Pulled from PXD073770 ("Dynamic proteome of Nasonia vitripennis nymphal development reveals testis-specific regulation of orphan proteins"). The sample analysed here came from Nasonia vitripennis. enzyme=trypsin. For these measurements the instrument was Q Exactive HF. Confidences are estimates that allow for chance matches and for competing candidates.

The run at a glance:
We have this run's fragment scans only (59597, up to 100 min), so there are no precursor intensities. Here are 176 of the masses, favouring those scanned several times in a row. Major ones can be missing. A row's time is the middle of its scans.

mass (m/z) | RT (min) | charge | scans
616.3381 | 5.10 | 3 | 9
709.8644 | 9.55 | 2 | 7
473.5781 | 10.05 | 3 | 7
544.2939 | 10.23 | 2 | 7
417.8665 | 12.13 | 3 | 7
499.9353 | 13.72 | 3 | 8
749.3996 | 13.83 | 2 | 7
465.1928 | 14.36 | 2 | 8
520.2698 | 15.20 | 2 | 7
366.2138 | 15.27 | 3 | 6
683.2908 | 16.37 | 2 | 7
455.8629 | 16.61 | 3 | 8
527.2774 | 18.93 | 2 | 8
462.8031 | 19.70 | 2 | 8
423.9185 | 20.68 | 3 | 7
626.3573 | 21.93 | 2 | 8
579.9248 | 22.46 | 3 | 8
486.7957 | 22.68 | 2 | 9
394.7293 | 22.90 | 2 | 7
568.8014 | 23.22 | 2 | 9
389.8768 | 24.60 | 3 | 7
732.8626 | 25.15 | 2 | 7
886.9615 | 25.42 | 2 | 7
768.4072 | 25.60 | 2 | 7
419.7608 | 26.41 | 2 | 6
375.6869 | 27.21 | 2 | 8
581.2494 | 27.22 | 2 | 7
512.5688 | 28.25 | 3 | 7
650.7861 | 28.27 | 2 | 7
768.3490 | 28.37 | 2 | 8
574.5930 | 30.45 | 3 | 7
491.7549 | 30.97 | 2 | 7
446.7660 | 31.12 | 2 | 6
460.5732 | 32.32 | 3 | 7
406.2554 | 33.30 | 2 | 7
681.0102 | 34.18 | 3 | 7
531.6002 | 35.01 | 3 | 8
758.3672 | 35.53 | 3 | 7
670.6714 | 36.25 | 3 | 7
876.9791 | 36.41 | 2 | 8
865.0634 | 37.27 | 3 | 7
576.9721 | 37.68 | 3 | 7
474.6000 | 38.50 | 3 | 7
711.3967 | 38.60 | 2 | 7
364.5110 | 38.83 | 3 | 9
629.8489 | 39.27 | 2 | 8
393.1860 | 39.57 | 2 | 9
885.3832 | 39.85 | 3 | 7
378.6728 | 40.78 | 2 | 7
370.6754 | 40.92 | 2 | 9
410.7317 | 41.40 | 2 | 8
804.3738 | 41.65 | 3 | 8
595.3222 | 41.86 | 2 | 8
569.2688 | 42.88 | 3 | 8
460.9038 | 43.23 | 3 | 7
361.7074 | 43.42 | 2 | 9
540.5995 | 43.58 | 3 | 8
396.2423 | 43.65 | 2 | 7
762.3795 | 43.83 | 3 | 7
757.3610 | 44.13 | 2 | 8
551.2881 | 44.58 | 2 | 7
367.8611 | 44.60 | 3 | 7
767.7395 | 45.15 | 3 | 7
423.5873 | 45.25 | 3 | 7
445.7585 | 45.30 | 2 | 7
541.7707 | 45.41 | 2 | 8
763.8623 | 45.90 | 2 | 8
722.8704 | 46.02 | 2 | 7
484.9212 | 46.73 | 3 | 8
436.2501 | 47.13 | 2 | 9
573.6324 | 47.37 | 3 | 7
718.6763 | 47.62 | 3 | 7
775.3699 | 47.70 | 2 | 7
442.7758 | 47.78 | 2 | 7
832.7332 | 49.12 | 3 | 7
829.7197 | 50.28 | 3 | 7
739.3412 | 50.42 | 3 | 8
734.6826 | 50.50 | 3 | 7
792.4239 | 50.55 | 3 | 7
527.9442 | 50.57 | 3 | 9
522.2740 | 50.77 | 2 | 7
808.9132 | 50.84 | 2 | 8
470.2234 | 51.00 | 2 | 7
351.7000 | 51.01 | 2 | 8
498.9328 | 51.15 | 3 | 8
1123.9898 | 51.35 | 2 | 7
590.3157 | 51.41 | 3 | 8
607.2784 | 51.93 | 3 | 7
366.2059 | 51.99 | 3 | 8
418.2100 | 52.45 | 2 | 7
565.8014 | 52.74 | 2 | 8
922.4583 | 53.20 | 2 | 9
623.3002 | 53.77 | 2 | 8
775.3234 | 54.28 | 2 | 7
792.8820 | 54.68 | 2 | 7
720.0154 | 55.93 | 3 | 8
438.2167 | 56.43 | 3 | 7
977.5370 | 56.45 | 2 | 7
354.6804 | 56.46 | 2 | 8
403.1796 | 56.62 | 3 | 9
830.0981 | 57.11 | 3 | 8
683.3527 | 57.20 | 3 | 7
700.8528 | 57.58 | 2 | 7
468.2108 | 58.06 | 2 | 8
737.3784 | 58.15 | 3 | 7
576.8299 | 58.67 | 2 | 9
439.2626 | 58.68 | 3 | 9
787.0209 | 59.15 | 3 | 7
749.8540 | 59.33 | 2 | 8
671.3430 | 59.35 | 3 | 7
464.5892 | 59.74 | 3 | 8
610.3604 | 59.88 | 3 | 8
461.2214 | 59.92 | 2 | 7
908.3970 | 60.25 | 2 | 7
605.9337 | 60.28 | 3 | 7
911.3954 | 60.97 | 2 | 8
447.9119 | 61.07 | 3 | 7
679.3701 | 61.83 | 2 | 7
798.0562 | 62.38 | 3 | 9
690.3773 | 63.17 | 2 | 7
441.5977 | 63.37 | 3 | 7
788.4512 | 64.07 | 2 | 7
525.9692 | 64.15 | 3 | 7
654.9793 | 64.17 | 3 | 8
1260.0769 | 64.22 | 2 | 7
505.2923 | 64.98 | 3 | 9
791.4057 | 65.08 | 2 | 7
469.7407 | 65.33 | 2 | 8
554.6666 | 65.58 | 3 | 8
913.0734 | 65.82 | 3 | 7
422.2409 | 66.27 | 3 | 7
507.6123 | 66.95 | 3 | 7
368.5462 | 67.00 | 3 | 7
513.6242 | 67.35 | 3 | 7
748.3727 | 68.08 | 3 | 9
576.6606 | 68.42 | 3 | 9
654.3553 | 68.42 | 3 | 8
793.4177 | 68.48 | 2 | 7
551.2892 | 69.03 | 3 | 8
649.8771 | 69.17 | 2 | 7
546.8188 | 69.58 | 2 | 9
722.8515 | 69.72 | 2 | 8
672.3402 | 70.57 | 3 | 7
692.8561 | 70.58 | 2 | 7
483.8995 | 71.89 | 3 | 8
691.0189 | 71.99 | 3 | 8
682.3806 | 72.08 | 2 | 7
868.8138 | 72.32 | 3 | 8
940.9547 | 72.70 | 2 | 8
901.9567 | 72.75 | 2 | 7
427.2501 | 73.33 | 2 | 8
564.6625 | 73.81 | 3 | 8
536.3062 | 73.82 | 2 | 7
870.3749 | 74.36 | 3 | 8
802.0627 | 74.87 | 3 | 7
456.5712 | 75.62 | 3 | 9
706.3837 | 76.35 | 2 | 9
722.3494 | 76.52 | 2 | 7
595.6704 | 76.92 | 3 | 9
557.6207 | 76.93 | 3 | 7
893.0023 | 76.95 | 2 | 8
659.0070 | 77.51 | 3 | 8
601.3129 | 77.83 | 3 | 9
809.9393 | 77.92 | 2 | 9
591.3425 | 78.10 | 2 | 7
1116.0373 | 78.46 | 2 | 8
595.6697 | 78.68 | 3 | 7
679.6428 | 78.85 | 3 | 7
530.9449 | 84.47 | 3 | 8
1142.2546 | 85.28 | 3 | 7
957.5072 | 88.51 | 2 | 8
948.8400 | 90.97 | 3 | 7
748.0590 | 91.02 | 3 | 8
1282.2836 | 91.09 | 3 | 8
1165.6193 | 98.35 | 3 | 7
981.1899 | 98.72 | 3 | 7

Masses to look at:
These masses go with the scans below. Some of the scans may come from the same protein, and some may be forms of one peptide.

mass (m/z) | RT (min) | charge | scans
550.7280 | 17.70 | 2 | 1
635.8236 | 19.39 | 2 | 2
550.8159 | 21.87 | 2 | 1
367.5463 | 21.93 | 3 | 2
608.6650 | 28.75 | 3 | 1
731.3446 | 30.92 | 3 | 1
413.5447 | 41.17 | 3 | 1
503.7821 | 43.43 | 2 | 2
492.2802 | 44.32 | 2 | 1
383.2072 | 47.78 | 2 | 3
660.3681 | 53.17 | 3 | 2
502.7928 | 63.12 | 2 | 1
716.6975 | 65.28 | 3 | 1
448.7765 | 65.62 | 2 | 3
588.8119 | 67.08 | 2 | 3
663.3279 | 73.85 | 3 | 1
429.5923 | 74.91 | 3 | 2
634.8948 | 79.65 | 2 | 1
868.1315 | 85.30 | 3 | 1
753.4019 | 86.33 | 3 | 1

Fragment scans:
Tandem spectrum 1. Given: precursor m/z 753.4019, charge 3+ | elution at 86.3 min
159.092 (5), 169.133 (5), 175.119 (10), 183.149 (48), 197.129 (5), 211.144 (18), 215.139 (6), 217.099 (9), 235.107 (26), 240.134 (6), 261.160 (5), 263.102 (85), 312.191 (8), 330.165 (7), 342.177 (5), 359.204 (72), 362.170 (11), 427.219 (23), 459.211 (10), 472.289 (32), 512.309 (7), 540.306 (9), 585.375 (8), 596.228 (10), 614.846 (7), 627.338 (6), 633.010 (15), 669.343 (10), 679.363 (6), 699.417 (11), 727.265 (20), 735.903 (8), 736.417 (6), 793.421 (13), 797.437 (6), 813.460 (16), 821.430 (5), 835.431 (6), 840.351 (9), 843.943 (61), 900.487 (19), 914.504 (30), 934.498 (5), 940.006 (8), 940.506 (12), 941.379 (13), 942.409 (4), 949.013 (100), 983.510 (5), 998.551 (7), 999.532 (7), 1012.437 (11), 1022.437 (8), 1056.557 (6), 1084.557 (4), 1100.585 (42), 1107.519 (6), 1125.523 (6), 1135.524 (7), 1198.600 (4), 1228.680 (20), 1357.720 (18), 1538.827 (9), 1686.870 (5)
Sequence: FDVPITDIEKWTNNLLPSR - very high
Protein: 40S ribosomal protein S15a (100113931, A0A7M7G8K0)
Fragment assignments: {"immonium W": 159.092, "int(VP-CO)": 169.133, "y1": 175.119, "int(PI-CO)": 183.149, "int(VP)": 197.129, "int(PI)": 211.144, "int(IT)": 215.139, "a2": 235.107, "b2": 263.102, "int(PIT)": 312.191, "int(ITD)": 330.165, "y3-NH3": 342.177, "y3": 359.204, "b3": 362.170, "int(PITD)": 427.219, "int(TDIE)": 459.211, "y4": 472.289, "int(PITDI)": 540.306, "y5": 585.375, "y10²⁺": 614.846, "y16³⁺": 633.010, "int(PITDIE)": 669.343, "y11²⁺": 679.363, "y6": 699.417, "y12²⁺": 735.903, "y13²⁺": 793.421, "y7": 813.460, "y14-NH3²⁺": 835.431, "y14²⁺": 843.943, "y15²⁺": 900.487, "y8": 914.504, "y16-H2O²⁺": 940.006, "y16-NH3²⁺": 940.506, "y16²⁺": 949.013, "y17²⁺": 998.551, "y9": 1100.585, "y10": 1228.680, "y11": 1357.720, "y14": 1686.870}

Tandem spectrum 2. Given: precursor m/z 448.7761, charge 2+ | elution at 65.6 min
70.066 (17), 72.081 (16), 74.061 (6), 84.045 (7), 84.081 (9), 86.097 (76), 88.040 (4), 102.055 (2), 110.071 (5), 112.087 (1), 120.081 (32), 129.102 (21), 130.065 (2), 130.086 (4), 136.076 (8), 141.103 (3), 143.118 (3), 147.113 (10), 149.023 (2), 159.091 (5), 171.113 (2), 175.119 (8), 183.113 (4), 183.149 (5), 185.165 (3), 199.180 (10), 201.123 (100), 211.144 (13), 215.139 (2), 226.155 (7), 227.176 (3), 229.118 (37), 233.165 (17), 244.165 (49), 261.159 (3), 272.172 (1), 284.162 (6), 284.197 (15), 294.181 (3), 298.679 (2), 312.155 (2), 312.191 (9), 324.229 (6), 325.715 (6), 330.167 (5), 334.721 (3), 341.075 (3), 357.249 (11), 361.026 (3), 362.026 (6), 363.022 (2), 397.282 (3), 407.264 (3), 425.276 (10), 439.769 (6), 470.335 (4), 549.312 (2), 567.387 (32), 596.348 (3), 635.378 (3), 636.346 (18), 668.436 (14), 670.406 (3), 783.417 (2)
Sequence: DLTPLLPK - very high
Protein: Insulin-degrading enzyme (A0A7M7PZX8)
Fragment assignments: {"immonium P": 70.066, "immonium T": 74.061, "immonium K-NH3": 84.081, "immonium L/I": 86.097, "a1": 88.040, "y1-H2O": 129.102, "y1-NH3": 130.086, "y1": 147.113, "int(PL-CO)": 183.149, "int(LL-CO)": 199.180, "a2": 201.123, "int(PL)": 211.144, "int(LT)": 215.139, "y2-H2O": 226.155, "int(LL)": 227.176, "b2": 229.118, "y2": 244.165, "y5²⁺": 284.197, "int(LTP-H2O)": 294.181, "b3-H2O": 312.155, "int(LTP)": 312.191, "int(PLL)": 324.229, "y6-H2O²⁺": 325.715, "b3": 330.167, "y6²⁺": 334.721, "y3": 357.249, "int(LTPL)": 425.276, "prec-H2O²⁺": 439.769, "y4": 470.335, "y5": 567.387, "b6-H2O": 635.378, "y6": 668.436}

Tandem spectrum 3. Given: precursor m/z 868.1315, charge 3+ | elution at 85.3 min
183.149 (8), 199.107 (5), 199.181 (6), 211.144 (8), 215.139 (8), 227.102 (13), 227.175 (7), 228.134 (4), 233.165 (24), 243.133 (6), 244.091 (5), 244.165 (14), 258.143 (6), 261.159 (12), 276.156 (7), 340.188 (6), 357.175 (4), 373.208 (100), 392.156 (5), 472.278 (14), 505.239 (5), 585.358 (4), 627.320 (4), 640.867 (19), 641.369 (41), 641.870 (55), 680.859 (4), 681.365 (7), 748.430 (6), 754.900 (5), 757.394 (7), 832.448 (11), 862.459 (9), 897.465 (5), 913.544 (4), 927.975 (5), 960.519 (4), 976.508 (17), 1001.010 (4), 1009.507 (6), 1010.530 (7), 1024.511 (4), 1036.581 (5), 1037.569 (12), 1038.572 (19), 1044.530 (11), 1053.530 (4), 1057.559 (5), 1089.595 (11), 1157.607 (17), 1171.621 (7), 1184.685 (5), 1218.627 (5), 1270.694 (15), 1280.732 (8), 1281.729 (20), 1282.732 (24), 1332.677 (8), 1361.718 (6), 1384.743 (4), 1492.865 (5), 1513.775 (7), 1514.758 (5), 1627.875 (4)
Sequence: LFTQWRPDLINELNNYLVPEK - very high
Protein: Insulin-degrading enzyme (A0A7M7PZX8)
Fragment assignments: {"int(PE-CO)": 199.107, "int(LI-CO)": 199.181, "int(EL-CO)": 215.139, "int(PE)": 227.102, "int(LI)": 227.175, "int(IN)": 228.134, "a2": 233.165, "int(EL)": 243.133, "int(NE)": 244.091, "y2-H2O": 258.143, "b2": 261.159, "y2": 276.156, "int(INE)": 357.175, "y3": 373.208, "int(NNY)": 392.156, "y4": 472.278, "int(LNNY)": 505.239, "y5": 585.358, "y6": 748.430, "b12²⁺": 757.394, "b6": 832.448, "y7": 862.459, "b15²⁺": 927.975, "y8": 976.508, "b16-NH3²⁺": 1001.010, "b16²⁺": 1009.507, "b8": 1044.530, "y9": 1089.595, "b9": 1157.607, "y19²⁺": 1171.621, "y10": 1218.627, "b10": 1270.694, "y11": 1332.677, "b11": 1384.743, "b12": 1513.775}

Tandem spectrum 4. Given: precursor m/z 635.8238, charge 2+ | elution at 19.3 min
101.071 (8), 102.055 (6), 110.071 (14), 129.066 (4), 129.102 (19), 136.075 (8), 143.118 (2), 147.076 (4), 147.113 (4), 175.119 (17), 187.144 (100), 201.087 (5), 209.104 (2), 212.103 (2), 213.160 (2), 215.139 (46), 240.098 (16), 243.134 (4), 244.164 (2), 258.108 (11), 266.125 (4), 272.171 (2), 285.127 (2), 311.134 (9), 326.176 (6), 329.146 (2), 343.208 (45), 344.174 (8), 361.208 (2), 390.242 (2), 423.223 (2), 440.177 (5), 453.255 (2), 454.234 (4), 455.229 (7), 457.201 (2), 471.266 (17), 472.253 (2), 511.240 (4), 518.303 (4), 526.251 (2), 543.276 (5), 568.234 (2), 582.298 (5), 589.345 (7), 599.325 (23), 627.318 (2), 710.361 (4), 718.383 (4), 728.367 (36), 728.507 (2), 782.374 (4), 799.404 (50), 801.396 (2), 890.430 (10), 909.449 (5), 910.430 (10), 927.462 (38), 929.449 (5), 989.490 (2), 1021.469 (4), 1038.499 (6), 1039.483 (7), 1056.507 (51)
Sequence: TLEQAEQQPAR - very high
Protein: Insulin-degrading enzyme (A0A7M7PZX8)
Fragment assignments: {"immonium Q": 101.071, "immonium E": 102.055, "y1": 175.119, "a2": 187.144, "int(AE)": 201.087, "b2": 215.139, "int(EQ-H2O)": 240.098, "int(LE)": 243.134, "int(EQ)": 258.108, "int(EQA-H2O)": 311.134, "int(EQA)": 329.146, "y3": 343.208, "y4-H2O": 453.255, "b4-H2O": 454.234, "y8-H2O²⁺": 455.229, "int(QAEQ)": 457.201, "y4": 471.266, "b5-NH3": 526.251, "b5": 543.276, "y5-NH3": 582.298, "y5": 599.325, "y6-H2O": 710.361, "y6": 728.367, "b7-H2O": 782.374, "y7": 799.404, "y8-H2O": 909.449, "b8-H2O": 910.430, "y8": 927.462, "y9-H2O": 1038.499, "y9-NH3": 1039.483, "y9": 1056.507}

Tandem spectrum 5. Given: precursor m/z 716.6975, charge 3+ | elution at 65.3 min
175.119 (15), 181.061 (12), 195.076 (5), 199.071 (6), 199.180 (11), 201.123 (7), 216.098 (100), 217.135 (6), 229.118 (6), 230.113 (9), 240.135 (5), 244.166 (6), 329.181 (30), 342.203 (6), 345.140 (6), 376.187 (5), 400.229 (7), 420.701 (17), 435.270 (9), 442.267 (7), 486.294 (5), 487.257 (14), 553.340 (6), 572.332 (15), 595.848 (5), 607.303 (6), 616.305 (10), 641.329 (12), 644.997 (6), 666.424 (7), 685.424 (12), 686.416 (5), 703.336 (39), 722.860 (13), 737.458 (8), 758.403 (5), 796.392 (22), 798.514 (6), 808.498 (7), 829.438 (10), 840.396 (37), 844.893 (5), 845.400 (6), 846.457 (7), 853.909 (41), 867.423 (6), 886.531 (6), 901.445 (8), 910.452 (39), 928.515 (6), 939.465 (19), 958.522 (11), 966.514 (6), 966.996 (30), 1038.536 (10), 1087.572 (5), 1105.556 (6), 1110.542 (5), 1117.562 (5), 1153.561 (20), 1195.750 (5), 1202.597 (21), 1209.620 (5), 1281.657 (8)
Sequence: SQIIDFYKDVVHSESPQR - very high
Protein: Insulin-degrading enzyme (A0A7M7PZX8)
Fragment assignments: {"y1": 175.119, "b2-NH3": 199.071, "int(ID-CO)": 201.123, "b2": 216.098, "int(ID)": 229.118, "b3": 329.181, "int(IID)": 342.203, "int(IDF)": 376.187, "y3": 400.229, "y7²⁺": 420.701, "b4": 442.267, "y4": 487.257, "y15³⁺": 607.303, "y5": 616.305, "y11²⁺": 641.329, "y16³⁺": 644.997, "y6": 703.336, "y12²⁺": 722.860, "y13²⁺": 796.392, "y7": 840.396, "y14-NH3²⁺": 845.400, "y14²⁺": 853.909, "b7": 867.423, "y15-H2O²⁺": 901.445, "y15²⁺": 910.452, "y8": 939.465, "y16²⁺": 966.996, "y9": 1038.536, "b9": 1110.542, "y10": 1153.561, "b10": 1209.620, "y11": 1281.657}

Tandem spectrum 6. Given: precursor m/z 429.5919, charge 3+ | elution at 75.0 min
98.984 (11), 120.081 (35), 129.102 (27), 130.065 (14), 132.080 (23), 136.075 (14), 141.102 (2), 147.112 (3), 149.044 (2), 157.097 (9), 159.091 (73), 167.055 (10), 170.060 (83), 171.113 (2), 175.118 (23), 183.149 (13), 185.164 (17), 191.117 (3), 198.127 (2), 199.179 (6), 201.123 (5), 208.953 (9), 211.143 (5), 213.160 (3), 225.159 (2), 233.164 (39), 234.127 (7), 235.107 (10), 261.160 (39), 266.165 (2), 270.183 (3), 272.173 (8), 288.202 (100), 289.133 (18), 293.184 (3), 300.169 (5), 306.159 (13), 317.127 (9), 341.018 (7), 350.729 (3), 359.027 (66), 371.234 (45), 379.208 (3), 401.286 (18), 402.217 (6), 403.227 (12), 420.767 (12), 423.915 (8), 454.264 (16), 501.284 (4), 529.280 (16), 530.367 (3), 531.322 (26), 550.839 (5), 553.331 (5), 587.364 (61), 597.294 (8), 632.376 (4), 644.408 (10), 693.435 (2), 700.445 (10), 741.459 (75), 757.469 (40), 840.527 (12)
Sequence: WFIVPIKDIR - very high
Protein: Insulin-degrading enzyme (A0A7M7PZX8)
Fragment assignments: {"immonium F": 120.081, "immonium W": 159.091, "y1": 175.118, "y4²⁺": 266.165, "y2": 288.202, "a2": 306.159, "y6²⁺": 371.234, "y3": 403.227, "y7²⁺": 420.767, "prec-NH3³⁺": 423.915, "int(PIKD)": 454.264, "y4": 531.322, "y9²⁺": 550.839, "y5": 644.408, "y6": 741.459, "y7": 840.527}
Probably co-isolated: VGIWLIR (2+), giving b2 157.097, y3 401.286, y4 587.364, y5 700.445, y6 757.469

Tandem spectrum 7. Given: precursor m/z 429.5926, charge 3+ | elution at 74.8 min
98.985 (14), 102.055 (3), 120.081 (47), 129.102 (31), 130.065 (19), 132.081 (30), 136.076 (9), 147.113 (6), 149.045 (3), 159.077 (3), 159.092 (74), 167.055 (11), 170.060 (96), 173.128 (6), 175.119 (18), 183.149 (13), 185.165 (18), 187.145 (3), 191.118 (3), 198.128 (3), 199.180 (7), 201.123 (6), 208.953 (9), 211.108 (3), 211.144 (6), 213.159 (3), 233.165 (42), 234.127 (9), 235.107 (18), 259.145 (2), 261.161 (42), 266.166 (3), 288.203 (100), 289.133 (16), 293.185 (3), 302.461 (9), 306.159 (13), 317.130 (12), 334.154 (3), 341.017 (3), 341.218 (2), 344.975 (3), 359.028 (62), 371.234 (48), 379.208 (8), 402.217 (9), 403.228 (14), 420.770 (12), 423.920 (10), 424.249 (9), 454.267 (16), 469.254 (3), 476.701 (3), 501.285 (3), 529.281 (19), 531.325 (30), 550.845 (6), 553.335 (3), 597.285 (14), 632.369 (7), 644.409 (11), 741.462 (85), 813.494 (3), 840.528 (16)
The same precursor as scan 6 and at about the same time. Recurring here: that scan's y4, y4²⁺, y5, y6, y6²⁺, y7, y7²⁺ and y9²⁺.
Sequence: WFIVPIKDIR - very high
Protein: Insulin-degrading enzyme (A0A7M7PZX8)
Fragment assignments: {"immonium F": 120.081, "immonium W": 159.092, "y1": 175.119, "int(PI-CO)": 183.149, "int(IV-CO)": 185.165, "int(PI)": 211.144, "int(IV)": 213.159, "int(FI-CO)": 233.165, "int(FI)": 261.161, "y4²⁺": 266.166, "y2": 288.203, "a2": 306.159, "b2": 334.154, "y6²⁺": 371.234, "y3": 403.228, "y7²⁺": 420.770, "prec-NH3³⁺": 423.920, "int(PIKD)": 454.267, "y4": 531.325, "y9²⁺": 550.845, "y5": 644.409, "y6": 741.462, "y7": 840.528}

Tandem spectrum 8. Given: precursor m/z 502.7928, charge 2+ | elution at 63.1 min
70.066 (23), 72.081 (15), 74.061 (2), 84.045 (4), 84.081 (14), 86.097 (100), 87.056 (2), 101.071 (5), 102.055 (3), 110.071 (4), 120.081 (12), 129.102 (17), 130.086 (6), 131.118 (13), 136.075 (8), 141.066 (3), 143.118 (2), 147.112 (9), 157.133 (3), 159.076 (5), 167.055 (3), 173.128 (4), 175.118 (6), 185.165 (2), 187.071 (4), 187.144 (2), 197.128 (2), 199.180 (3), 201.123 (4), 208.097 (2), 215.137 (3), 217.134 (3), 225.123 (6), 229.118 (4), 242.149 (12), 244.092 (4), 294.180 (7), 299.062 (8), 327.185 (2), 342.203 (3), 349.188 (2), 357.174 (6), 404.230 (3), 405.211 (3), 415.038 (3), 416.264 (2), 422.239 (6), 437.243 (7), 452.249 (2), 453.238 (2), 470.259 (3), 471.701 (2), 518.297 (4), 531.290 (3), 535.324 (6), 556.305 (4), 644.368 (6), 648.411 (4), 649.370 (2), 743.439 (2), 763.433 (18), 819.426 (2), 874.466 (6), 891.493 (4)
Sequence: IQDILQFK - very high
Protein: Insulin-degrading enzyme (A0A7M7PZX8)
Fragment assignments: {"immonium Q-NH3": 84.045, "immonium K-NH3": 84.081, "immonium L/I": 86.097, "immonium Q": 101.071, "immonium F": 120.081, "y1-H2O": 129.102, "y1-NH3": 130.086, "y1": 147.112, "int(DI-CO)": 201.123, "b2-NH3": 225.123, "int(DI)": 229.118, "b2": 242.149, "int(QD)": 244.092, "y2": 294.180, "int(DIL)": 342.203, "b3": 357.174, "y3-H2O": 404.230, "y3-NH3": 405.211, "y3": 422.239, "y7-H2O²⁺": 437.243, "b4-H2O": 452.249, "b4-NH3": 453.238, "b4": 470.259, "y4-NH3": 518.297, "y4": 535.324, "y5": 648.411, "y6": 763.433, "y7-NH3": 874.466, "y7": 891.493}
Probably co-isolated: AGKIDAPLVLDQLR (3+), giving y1 175.118, y3 416.264, y4 531.290, b6 556.305, y5 644.368, y6 743.439

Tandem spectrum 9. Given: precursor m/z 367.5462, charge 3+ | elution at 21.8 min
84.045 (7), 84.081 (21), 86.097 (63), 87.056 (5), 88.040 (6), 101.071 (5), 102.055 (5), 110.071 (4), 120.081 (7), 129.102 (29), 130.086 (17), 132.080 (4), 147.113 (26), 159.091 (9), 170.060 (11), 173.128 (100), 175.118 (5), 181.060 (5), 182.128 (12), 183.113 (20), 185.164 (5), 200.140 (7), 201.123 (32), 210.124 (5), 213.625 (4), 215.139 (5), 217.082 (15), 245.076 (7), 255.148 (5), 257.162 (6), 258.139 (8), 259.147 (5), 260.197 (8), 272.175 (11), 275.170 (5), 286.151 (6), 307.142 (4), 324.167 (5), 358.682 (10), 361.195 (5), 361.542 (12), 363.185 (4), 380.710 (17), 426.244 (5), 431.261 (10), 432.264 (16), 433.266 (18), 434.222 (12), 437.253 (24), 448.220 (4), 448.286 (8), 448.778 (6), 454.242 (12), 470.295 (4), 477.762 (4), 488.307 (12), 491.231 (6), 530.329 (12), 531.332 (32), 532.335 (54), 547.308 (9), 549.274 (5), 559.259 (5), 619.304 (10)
Sequence: QVLLRPC(+57.02)SK - very high
Protein: 40S ribosomal protein S15a (100113931, A0A7M7G8K0)
Fragment assignments: {"immonium Q-NH3": 84.045, "immonium K-NH3": 84.081, "immonium L/I": 86.097, "a1": 101.071, "y1-H2O": 129.102, "y1-NH3": 130.086, "y1": 147.113, "a2": 200.140, "b2-H2O": 210.124, "y5²⁺": 324.167, "prec-H2O³⁺": 361.542, "y6²⁺": 380.710, "y7²⁺": 437.253, "b8²⁺": 477.762, "y4": 491.231}

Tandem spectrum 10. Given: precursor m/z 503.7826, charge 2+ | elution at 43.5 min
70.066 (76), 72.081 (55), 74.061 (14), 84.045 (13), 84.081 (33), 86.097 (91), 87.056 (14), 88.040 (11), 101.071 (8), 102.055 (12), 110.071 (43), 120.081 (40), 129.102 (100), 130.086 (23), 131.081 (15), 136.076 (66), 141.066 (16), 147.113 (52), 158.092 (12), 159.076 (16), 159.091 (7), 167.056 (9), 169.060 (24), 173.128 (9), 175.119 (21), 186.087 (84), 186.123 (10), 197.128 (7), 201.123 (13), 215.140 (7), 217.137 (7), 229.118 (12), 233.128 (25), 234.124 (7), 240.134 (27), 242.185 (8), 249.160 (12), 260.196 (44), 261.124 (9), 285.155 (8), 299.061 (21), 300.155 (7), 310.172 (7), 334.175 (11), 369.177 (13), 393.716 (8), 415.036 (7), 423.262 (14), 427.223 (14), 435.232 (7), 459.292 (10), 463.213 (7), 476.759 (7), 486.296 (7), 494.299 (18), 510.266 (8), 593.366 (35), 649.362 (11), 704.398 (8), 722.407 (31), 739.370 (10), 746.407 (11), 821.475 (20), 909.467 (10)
Sequence: ANVEVAYLK - very high
Protein: Insulin-degrading enzyme (A0A7M7PZX8)
Fragment assignments: {"immonium V": 72.081, "immonium E-H2O": 84.045, "immonium K-NH3": 84.081, "immonium L/I": 86.097, "immonium N": 87.056, "immonium E": 102.055, "y1-H2O": 129.102, "y1-NH3": 130.086, "immonium Y": 136.076, "y1": 147.113, "a2": 158.092, "b2-NH3": 169.060, "b2": 186.087, "int(VE-CO)": 201.123, "int(VE)": 229.118, "y2-H2O": 242.185, "y2": 260.196, "b3": 285.155, "int(EVA)": 300.155, "int(VAY)": 334.175, "y3": 423.262, "y4": 494.299, "y5": 593.366, "y6-H2O": 704.398, "y6": 722.407, "y7": 821.475}

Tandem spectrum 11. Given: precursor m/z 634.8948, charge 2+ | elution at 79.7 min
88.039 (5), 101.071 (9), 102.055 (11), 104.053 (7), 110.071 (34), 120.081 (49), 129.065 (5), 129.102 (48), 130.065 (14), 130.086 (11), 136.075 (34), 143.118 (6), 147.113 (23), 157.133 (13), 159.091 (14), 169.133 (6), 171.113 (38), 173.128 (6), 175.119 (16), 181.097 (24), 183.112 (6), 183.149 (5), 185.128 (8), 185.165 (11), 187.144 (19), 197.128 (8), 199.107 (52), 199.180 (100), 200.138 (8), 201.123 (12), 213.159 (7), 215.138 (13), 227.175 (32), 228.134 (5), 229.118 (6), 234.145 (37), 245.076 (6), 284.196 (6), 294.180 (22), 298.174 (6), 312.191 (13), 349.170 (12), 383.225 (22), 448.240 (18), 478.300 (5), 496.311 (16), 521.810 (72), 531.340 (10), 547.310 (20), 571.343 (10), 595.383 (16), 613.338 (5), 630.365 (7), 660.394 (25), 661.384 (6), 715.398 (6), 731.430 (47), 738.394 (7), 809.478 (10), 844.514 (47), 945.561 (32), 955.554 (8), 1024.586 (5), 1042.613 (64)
Sequence: IIPTIALVVDSK - very high
Protein: Thioredoxin domain-containing protein 9 (A0A7M7QD02)
Fragment assignments: {"immonium D": 88.039, "y1-H2O": 129.102, "y1-NH3": 130.086, "y1": 147.113, "int(IA-CO)": 157.133, "int(PT-CO)": 171.113, "int(PT-H2O)": 181.097, "int(IA)": 185.128, "int(LV-CO)": 185.165, "int(TI-CO)": 187.144, "int(TI-H2O)": 197.128, "int(PT)": 199.107, "a2": 199.180, "int(LV)": 213.159, "int(TI)": 215.138, "b2": 227.175, "y2": 234.145, "int(ALV)": 284.196, "int(IPT-H2O)": 294.180, "int(IPT)": 312.191, "y3": 349.170, "y4": 448.240, "int(PTIAL)": 496.311, "y10²⁺": 521.810, "y5": 547.310, "int(PTIALV)": 595.383, "y6": 660.394, "y7": 731.430, "y8": 844.514, "y9": 945.561, "y10": 1042.613}

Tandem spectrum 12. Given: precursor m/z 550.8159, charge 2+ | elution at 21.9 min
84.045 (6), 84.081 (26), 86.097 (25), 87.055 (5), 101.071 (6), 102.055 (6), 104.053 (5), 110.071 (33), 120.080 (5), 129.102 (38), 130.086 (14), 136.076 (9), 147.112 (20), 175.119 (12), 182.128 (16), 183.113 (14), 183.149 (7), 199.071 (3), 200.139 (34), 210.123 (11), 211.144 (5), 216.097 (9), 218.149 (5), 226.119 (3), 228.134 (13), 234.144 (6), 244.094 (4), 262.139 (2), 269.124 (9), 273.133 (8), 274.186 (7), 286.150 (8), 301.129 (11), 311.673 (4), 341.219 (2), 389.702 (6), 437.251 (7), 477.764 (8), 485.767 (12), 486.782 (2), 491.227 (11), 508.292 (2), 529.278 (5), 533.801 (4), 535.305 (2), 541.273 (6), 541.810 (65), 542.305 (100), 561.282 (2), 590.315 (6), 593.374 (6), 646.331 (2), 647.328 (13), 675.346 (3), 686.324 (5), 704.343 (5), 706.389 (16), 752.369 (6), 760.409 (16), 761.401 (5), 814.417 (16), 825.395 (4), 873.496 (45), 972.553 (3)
Same neutral mass as scan 9, in a different charge state and at about the same time. Recurring here: scan 9's b8²⁺, y1, y4 and y7²⁺.
Sequence: QVLLRPC(+57.02)SK - very high
Protein: 40S ribosomal protein S15a (100113931, A0A7M7G8K0)
Fragment assignments: {"immonium Q-NH3": 84.045, "immonium K-NH3": 84.081, "immonium L/I": 86.097, "a1": 101.071, "y1-H2O": 129.102, "y1-NH3": 130.086, "y1": 147.112, "a2": 200.139, "b2-H2O": 210.123, "b2": 228.134, "y2": 234.144, "b3": 341.219, "y7²⁺": 437.251, "b8²⁺": 477.764, "y8²⁺": 486.782, "y4": 491.227, "prec-H2O²⁺": 541.810, "prec-NH3²⁺": 542.305, "b5-NH3": 593.374, "y5": 647.328, "y6": 760.409, "y7": 873.496}

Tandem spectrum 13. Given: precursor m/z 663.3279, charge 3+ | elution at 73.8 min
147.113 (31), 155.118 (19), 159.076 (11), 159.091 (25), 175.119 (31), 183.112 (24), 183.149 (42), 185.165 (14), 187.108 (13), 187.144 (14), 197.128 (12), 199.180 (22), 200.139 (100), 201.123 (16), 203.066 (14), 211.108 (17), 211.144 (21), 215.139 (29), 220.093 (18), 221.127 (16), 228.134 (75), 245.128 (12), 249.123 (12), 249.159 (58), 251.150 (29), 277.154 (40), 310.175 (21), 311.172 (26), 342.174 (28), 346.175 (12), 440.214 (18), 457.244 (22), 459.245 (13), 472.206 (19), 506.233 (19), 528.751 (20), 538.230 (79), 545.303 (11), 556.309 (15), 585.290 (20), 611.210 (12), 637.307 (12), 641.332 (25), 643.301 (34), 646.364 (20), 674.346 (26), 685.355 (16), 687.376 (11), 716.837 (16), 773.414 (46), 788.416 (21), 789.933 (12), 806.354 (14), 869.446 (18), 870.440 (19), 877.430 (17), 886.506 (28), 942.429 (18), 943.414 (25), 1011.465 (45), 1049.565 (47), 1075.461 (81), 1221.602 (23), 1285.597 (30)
Sequence: NLNITFPIPDM(+15.99)QEHFR - high
Protein: Insulin-degrading enzyme (A0A7M7PZX8)
Fragment assignments: {"y1": 175.119, "a2": 200.139, "b2-NH3": 211.108, "b2": 228.134, "b3": 342.174, "int(TFP)": 346.175, "y3": 459.245, "y8-CH4SO²⁺": 506.233, "y8²⁺": 538.230, "b5": 556.309, "y10²⁺": 643.301, "y11²⁺": 716.837, "y8-CH4SO": 1011.465, "y8": 1075.461, "y10-CH4SO": 1221.602, "y10": 1285.597}

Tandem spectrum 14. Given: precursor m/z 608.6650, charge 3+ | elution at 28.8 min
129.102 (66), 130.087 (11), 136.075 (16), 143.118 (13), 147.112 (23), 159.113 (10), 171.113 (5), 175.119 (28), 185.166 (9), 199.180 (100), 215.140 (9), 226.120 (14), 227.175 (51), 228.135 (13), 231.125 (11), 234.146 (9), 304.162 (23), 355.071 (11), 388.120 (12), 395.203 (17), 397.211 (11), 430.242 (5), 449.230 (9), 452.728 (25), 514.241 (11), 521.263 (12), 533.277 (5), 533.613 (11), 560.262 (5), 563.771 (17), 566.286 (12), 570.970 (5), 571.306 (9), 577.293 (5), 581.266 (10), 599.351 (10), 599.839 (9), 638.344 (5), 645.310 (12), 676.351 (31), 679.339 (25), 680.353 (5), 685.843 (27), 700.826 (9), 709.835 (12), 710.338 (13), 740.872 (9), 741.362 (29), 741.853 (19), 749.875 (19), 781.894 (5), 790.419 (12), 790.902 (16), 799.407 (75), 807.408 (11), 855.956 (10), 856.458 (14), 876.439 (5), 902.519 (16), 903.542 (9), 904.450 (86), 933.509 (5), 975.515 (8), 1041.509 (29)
Sequence: IIVQSNKHPQFVEER - very high
Protein: Insulin-degrading enzyme (A0A7M7PZX8)
Fragment assignments: {"y1": 175.119, "a2": 199.180, "int(PQ)": 226.120, "b2": 227.175, "int(VQ)": 228.135, "y2": 304.162, "y6-H2O²⁺": 395.203, "y7²⁺": 452.728, "y8²⁺": 521.263, "y13³⁺": 533.277, "y14³⁺": 570.970, "y14³⁺ 13C": 571.306, "b6-NH3": 638.344, "y5": 679.339, "y11²⁺": 685.843, "y12-H2O²⁺": 740.872, "y12-NH3²⁺": 741.362, "y12²⁺": 749.875, "y13-NH3²⁺": 790.902, "y13²⁺": 799.407, "y6": 807.408, "y14²⁺": 855.956, "y14²⁺ 13C": 856.458, "b8-H2O": 902.519, "y7": 904.450, "y8": 1041.509}

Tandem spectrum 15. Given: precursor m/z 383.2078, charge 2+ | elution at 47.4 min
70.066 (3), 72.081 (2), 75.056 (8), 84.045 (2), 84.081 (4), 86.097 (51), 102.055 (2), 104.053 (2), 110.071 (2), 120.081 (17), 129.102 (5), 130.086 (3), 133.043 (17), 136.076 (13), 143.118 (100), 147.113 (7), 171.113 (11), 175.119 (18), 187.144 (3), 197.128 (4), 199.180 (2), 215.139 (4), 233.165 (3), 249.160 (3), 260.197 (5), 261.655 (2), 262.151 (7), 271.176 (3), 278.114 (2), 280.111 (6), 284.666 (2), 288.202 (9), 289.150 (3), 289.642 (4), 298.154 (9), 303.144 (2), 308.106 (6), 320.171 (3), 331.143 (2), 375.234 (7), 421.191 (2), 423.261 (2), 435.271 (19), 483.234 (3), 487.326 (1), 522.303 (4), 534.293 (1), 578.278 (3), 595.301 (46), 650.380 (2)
Sequence: unassigned

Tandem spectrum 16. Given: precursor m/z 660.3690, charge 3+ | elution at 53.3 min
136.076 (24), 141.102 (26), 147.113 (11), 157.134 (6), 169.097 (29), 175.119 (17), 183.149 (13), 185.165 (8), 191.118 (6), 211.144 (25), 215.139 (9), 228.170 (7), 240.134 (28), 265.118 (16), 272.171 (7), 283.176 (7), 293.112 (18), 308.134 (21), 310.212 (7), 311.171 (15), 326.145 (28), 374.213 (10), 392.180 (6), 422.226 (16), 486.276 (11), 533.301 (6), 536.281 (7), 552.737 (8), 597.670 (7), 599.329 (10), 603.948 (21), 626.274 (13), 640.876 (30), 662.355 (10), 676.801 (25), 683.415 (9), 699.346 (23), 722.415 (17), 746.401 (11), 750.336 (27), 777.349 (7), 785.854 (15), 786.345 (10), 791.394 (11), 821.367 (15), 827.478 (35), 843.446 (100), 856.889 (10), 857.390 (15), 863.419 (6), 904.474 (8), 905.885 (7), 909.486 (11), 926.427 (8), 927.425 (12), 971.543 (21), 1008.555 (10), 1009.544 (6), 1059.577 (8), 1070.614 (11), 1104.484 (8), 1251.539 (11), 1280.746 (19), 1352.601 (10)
Sequence: TSHPLYPLVKPFNNVPR - very high
Protein: Insulin-degrading enzyme (A0A7M7PZX8)
Fragment assignments: {"immonium Y": 136.076, "y1": 175.119, "int(PL-CO)": 183.149, "int(PL)": 211.144, "int(VK)": 228.170, "y2": 272.171, "b3-H2O": 308.134, "int(PLV)": 310.212, "int(NVP)": 311.171, "b3": 326.145, "y7²⁺": 422.226, "y8²⁺": 486.276, "b5": 536.281, "y15³⁺": 597.670, "y5": 599.329, "y11²⁺": 640.876, "int(PLYPLV)": 683.415, "b6": 699.346, "y12²⁺": 722.415, "y6": 746.401, "y14²⁺": 827.478, "y7": 843.446, "b8": 909.486, "y8": 971.543, "b9": 1008.555, "y9": 1070.614, "y11": 1280.746}

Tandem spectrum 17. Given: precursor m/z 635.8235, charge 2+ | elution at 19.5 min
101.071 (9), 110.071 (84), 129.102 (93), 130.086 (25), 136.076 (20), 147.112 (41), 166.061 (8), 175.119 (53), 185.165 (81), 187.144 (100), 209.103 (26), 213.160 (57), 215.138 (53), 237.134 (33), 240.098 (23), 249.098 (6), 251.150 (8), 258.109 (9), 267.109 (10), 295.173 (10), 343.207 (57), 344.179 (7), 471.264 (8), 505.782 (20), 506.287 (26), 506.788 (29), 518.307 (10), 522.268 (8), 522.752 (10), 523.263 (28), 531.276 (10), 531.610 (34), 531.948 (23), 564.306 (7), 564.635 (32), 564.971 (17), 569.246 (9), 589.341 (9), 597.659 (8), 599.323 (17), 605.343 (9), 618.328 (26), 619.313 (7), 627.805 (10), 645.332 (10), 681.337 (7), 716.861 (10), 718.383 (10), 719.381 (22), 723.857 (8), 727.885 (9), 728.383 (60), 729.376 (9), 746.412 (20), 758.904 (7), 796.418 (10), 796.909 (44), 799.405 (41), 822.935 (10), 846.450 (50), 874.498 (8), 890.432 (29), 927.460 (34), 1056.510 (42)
Same precursor as scan 4 and at about the same time. The peaks in common include that scan's b2, y1, y3, y4, y5, y7, y8 and y9.
Sequence: TLEQAEQQPAR - very high
Protein: Insulin-degrading enzyme (A0A7M7PZX8)
Fragment assignments: {"immonium Q": 101.071, "y1": 175.119, "a2": 187.144, "b2": 215.138, "y3": 343.207, "b3": 344.179, "y4": 471.264, "y5": 599.323, "y7": 799.405, "y8": 927.460, "y9": 1056.510}

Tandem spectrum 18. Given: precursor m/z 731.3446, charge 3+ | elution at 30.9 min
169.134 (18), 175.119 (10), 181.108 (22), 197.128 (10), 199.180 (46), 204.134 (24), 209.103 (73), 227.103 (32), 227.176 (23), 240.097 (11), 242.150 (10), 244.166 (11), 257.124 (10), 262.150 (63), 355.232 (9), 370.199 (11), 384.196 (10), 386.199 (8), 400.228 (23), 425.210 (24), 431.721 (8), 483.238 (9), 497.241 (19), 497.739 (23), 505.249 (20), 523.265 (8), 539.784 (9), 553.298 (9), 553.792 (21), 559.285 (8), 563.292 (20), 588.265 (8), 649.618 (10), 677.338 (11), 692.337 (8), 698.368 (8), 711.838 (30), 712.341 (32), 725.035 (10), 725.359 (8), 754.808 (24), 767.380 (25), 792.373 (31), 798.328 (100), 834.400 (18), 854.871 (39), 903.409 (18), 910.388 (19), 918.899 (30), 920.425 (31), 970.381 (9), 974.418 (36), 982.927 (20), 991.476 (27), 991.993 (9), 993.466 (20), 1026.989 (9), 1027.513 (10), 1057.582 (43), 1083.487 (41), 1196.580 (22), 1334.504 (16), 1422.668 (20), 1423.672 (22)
Sequence: LIQQLSGQEDDDTRSQDSR isolated at M+1 - high
Protein: Uncharacterized protein (A0A7M7GEH8)
Fragment assignments: {"y1": 175.119, "a2": 199.180, "b2": 227.176, "y2": 262.150, "b3": 355.232, "int(QLSG)": 386.199, "y7²⁺": 425.210, "y13²⁺": 754.808, "y14²⁺": 798.328, "y15²⁺": 854.871, "y16-NH3²⁺": 910.388, "y16²⁺": 918.899, "y17-NH3²⁺": 974.418, "y17²⁺": 982.927}

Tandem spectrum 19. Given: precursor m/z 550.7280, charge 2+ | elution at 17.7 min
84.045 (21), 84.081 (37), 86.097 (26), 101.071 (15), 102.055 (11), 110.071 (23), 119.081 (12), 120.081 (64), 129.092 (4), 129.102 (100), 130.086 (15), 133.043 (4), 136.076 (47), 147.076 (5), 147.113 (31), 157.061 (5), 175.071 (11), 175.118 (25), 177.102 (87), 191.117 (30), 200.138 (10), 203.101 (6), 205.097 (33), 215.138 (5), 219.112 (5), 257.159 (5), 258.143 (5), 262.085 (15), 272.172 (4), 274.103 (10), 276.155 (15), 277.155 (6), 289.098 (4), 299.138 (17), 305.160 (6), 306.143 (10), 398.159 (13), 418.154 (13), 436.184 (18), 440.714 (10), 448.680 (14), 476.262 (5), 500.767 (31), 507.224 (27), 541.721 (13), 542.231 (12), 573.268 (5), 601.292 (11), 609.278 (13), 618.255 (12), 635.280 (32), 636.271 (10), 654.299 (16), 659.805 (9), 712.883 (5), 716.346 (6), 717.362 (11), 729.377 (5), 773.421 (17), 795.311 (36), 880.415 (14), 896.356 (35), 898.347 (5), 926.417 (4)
Sequence: GFTC(+57.02)QAC(+57.02)EK - very high
Protein: Uncharacterized protein (A0A7M7GEH8)
Fragment assignments: {"immonium E-H2O": 84.045, "immonium K-NH3": 84.081, "immonium Q": 101.071, "immonium E": 102.055, "immonium F": 120.081, "y1-H2O": 129.102, "y1-NH3": 130.086, "immonium C(cam)": 133.043, "y1": 147.113, "a2": 177.102, "b2": 205.097, "y2-H2O": 258.143, "int(TC(+57.02))": 262.085, "y2": 276.155, "int(C(+57.02)Q)": 289.098, "b3": 306.143, "y6²⁺": 398.159, "y3": 436.184, "y7²⁺": 448.680, "y4": 507.224, "prec-H2O²⁺": 541.721, "y5-NH3": 618.255, "y5": 635.280, "y6": 795.311, "y7": 896.356}

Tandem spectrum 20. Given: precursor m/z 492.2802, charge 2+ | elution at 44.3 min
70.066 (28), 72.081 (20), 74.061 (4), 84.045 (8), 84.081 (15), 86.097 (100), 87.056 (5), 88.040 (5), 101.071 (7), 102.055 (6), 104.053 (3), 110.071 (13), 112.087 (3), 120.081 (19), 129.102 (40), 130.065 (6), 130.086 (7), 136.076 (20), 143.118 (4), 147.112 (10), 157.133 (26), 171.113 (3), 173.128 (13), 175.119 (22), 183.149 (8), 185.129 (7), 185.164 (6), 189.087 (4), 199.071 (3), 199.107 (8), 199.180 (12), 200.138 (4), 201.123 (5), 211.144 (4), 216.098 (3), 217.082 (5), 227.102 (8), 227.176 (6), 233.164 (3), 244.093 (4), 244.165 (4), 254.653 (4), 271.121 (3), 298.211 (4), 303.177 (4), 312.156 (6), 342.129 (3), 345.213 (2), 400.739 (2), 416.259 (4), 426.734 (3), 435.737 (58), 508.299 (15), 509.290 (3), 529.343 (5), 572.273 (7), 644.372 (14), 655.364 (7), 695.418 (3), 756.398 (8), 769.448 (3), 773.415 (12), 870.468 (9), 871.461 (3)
Sequence: IPEDLIQR - very high
Protein: Insulin-degrading enzyme (A0A7M7PZX8)
Fragment assignments: {"immonium P": 70.066, "immonium E-H2O": 84.045, "immonium L/I": 86.097, "immonium D": 88.040, "immonium Q": 101.071, "immonium E": 102.055, "immonium R-NH3": 112.087, "y1": 175.119, "a2": 183.149, "int(PE-CO)": 199.107, "int(LI-CO)": 199.180, "b2": 211.144, "int(PE)": 227.102, "int(LI)": 227.176, "y2": 303.177, "int(PED)": 342.129, "y3": 416.259, "y7-H2O²⁺": 426.734, "y7²⁺": 435.737, "y4": 529.343, "y5": 644.372, "y6": 773.415, "y7": 870.468}

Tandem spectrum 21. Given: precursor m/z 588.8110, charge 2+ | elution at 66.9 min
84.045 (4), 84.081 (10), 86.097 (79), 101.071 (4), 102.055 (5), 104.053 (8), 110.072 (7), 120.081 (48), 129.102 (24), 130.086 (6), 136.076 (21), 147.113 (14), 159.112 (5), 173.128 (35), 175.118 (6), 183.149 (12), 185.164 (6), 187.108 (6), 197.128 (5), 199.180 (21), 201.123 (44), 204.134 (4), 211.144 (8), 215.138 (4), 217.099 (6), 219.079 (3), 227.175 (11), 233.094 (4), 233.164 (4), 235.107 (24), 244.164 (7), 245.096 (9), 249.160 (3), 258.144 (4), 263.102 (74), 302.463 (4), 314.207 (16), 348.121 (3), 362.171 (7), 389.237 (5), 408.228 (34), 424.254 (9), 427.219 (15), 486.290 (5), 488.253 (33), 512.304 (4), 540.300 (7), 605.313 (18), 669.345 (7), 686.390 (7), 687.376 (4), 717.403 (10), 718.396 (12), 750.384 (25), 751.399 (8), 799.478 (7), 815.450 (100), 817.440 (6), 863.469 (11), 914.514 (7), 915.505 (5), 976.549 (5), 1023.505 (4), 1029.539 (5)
Against scan 1, the neutral mass is about 1081.58 Da lighter. Shared peaks include scan 1's b2 and b3. Moved by the same mass, divided by the ion's charge: scan 1's y16²⁺ to 408.228 (y7²⁺ here).
Sequence: FDVPITDIEK - very high
Protein: 40S ribosomal protein S15a (100113931, A0A7M7G8K0)
Fragment assignments: {"immonium E-H2O": 84.045, "immonium K-NH3": 84.081, "immonium L/I": 86.097, "immonium E": 102.055, "immonium F": 120.081, "y1-H2O": 129.102, "y1-NH3": 130.086, "y1": 147.113, "int(PI-CO)": 183.149, "int(VP)": 197.128, "int(PI)": 211.144, "int(IT)": 215.138, "a2": 235.107, "y2-H2O": 258.144, "b2": 263.102, "b3": 362.171, "y3": 389.237, "y7²⁺": 408.228, "int(PITD)": 427.219, "int(PITDI)": 540.300, "y5": 605.313, "int(PITDIE)": 669.345, "y6": 718.396, "y7": 815.450, "y8": 914.514, "y9": 1029.539}
Probably co-isolated: SIIIYVPM(+15.99)PK (2+), giving b2 201.123, y2 244.164, b3 314.207, y4 488.253, y6 750.384, y7 863.469, y8 976.549

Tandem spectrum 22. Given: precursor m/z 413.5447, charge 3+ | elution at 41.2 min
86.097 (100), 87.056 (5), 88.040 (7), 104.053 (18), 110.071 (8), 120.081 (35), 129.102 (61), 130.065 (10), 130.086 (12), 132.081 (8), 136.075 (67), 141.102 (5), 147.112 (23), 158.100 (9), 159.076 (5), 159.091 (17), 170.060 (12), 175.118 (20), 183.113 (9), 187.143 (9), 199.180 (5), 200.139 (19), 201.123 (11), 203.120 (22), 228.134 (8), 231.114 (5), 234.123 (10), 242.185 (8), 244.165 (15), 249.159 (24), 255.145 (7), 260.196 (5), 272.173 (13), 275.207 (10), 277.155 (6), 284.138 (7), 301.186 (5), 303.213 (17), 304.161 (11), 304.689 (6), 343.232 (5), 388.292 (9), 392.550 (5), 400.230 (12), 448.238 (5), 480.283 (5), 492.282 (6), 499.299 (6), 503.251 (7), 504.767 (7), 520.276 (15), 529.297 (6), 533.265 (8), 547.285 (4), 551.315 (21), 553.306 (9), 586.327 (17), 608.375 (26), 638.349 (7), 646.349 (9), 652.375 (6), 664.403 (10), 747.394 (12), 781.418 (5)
Sequence: MVNFTIDDKR - very high
Protein: Insulin-degrading enzyme (A0A7M7PZX8)
Fragment assignments: {"immonium L/I": 86.097, "immonium N": 87.056, "immonium D": 88.040, "immonium M": 104.053, "immonium F": 120.081, "y1": 175.118, "a2": 203.120, "b2": 231.114, "y2": 303.213, "y3-H2O": 400.230, "y4": 533.265, "y5": 646.349, "y6": 747.394}

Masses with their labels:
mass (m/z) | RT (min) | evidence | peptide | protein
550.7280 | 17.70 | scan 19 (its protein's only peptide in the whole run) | GFTC(+57.02)QAC(+57.02)EK | Uncharacterized protein (A0A7M7GEH8) (rests on one peptide)
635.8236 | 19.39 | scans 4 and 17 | TLEQAEQQPAR | Insulin-degrading enzyme (A0A7M7PZX8)
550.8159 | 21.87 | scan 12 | QVLLRPC(+57.02)SK | 40S ribosomal protein S15a (A0A7M7G8K0)
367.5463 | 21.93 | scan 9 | QVLLRPC(+57.02)SK | 40S ribosomal protein S15a (A0A7M7G8K0)
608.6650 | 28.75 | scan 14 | IIVQSNKHPQFVEER | Insulin-degrading enzyme (A0A7M7PZX8)
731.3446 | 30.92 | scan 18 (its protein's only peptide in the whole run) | LIQQLSGQEDDDTRSQDSR isolated at M+1 | Uncharacterized protein (A0A7M7GEH8) (rests on one peptide)
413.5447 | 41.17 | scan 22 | MVNFTIDDKR | Insulin-degrading enzyme (A0A7M7PZX8)
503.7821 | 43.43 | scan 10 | ANVEVAYLK | Insulin-degrading enzyme (A0A7M7PZX8)
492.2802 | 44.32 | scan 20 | IPEDLIQR | Insulin-degrading enzyme (A0A7M7PZX8)
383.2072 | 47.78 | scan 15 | unknown | -
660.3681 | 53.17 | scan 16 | TSHPLYPLVKPFNNVPR | Insulin-degrading enzyme (A0A7M7PZX8)
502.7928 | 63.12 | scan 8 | IQDILQFK | Insulin-degrading enzyme (A0A7M7PZX8)
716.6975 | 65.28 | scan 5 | SQIIDFYKDVVHSESPQR | Insulin-degrading enzyme (A0A7M7PZX8)
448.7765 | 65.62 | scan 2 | DLTPLLPK | Insulin-degrading enzyme (A0A7M7PZX8)
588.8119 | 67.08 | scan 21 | FDVPITDIEK | 40S ribosomal protein S15a (A0A7M7G8K0)
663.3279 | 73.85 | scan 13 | NLNITFPIPDM(+15.99)QEHFR | Insulin-degrading enzyme (A0A7M7PZX8)
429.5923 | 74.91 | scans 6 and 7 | WFIVPIKDIR | Insulin-degrading enzyme (A0A7M7PZX8)
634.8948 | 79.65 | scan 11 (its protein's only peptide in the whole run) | IIPTIALVVDSK | Thioredoxin domain-containing protein 9 (A0A7M7QD02) (rests on one peptide)
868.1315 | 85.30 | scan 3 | LFTQWRPDLINELNNYLVPEK | Insulin-degrading enzyme (A0A7M7PZX8)
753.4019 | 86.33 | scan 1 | FDVPITDIEKWTNNLLPSR | 40S ribosomal protein S15a (A0A7M7G8K0)

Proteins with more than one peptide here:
- Scans 1, 9, 12 and 21: 3 peptides of 40S ribosomal protein S15a (100113931, A0A7M7G8K0). These scans cover residues 24-32 and 79-97 of its 130 residues.
- Scans 2, 3, 4, 5, 6, 7, 8, 10, 13, 14, 16, 17, 20 and 22: 12 peptides of Insulin-degrading enzyme (A0A7M7PZX8). These scans cover residues 290-315, 443-463, 493-500, 636-645, 742-749, 836-850, 909-917, 922-939 and 972-1007 of its 1016 residues.
- Scans 18 and 19: 2 peptides of Uncharacterized protein (A0A7M7GEH8). These scans cover residues 104-122 and 300-308 of its 449 residues.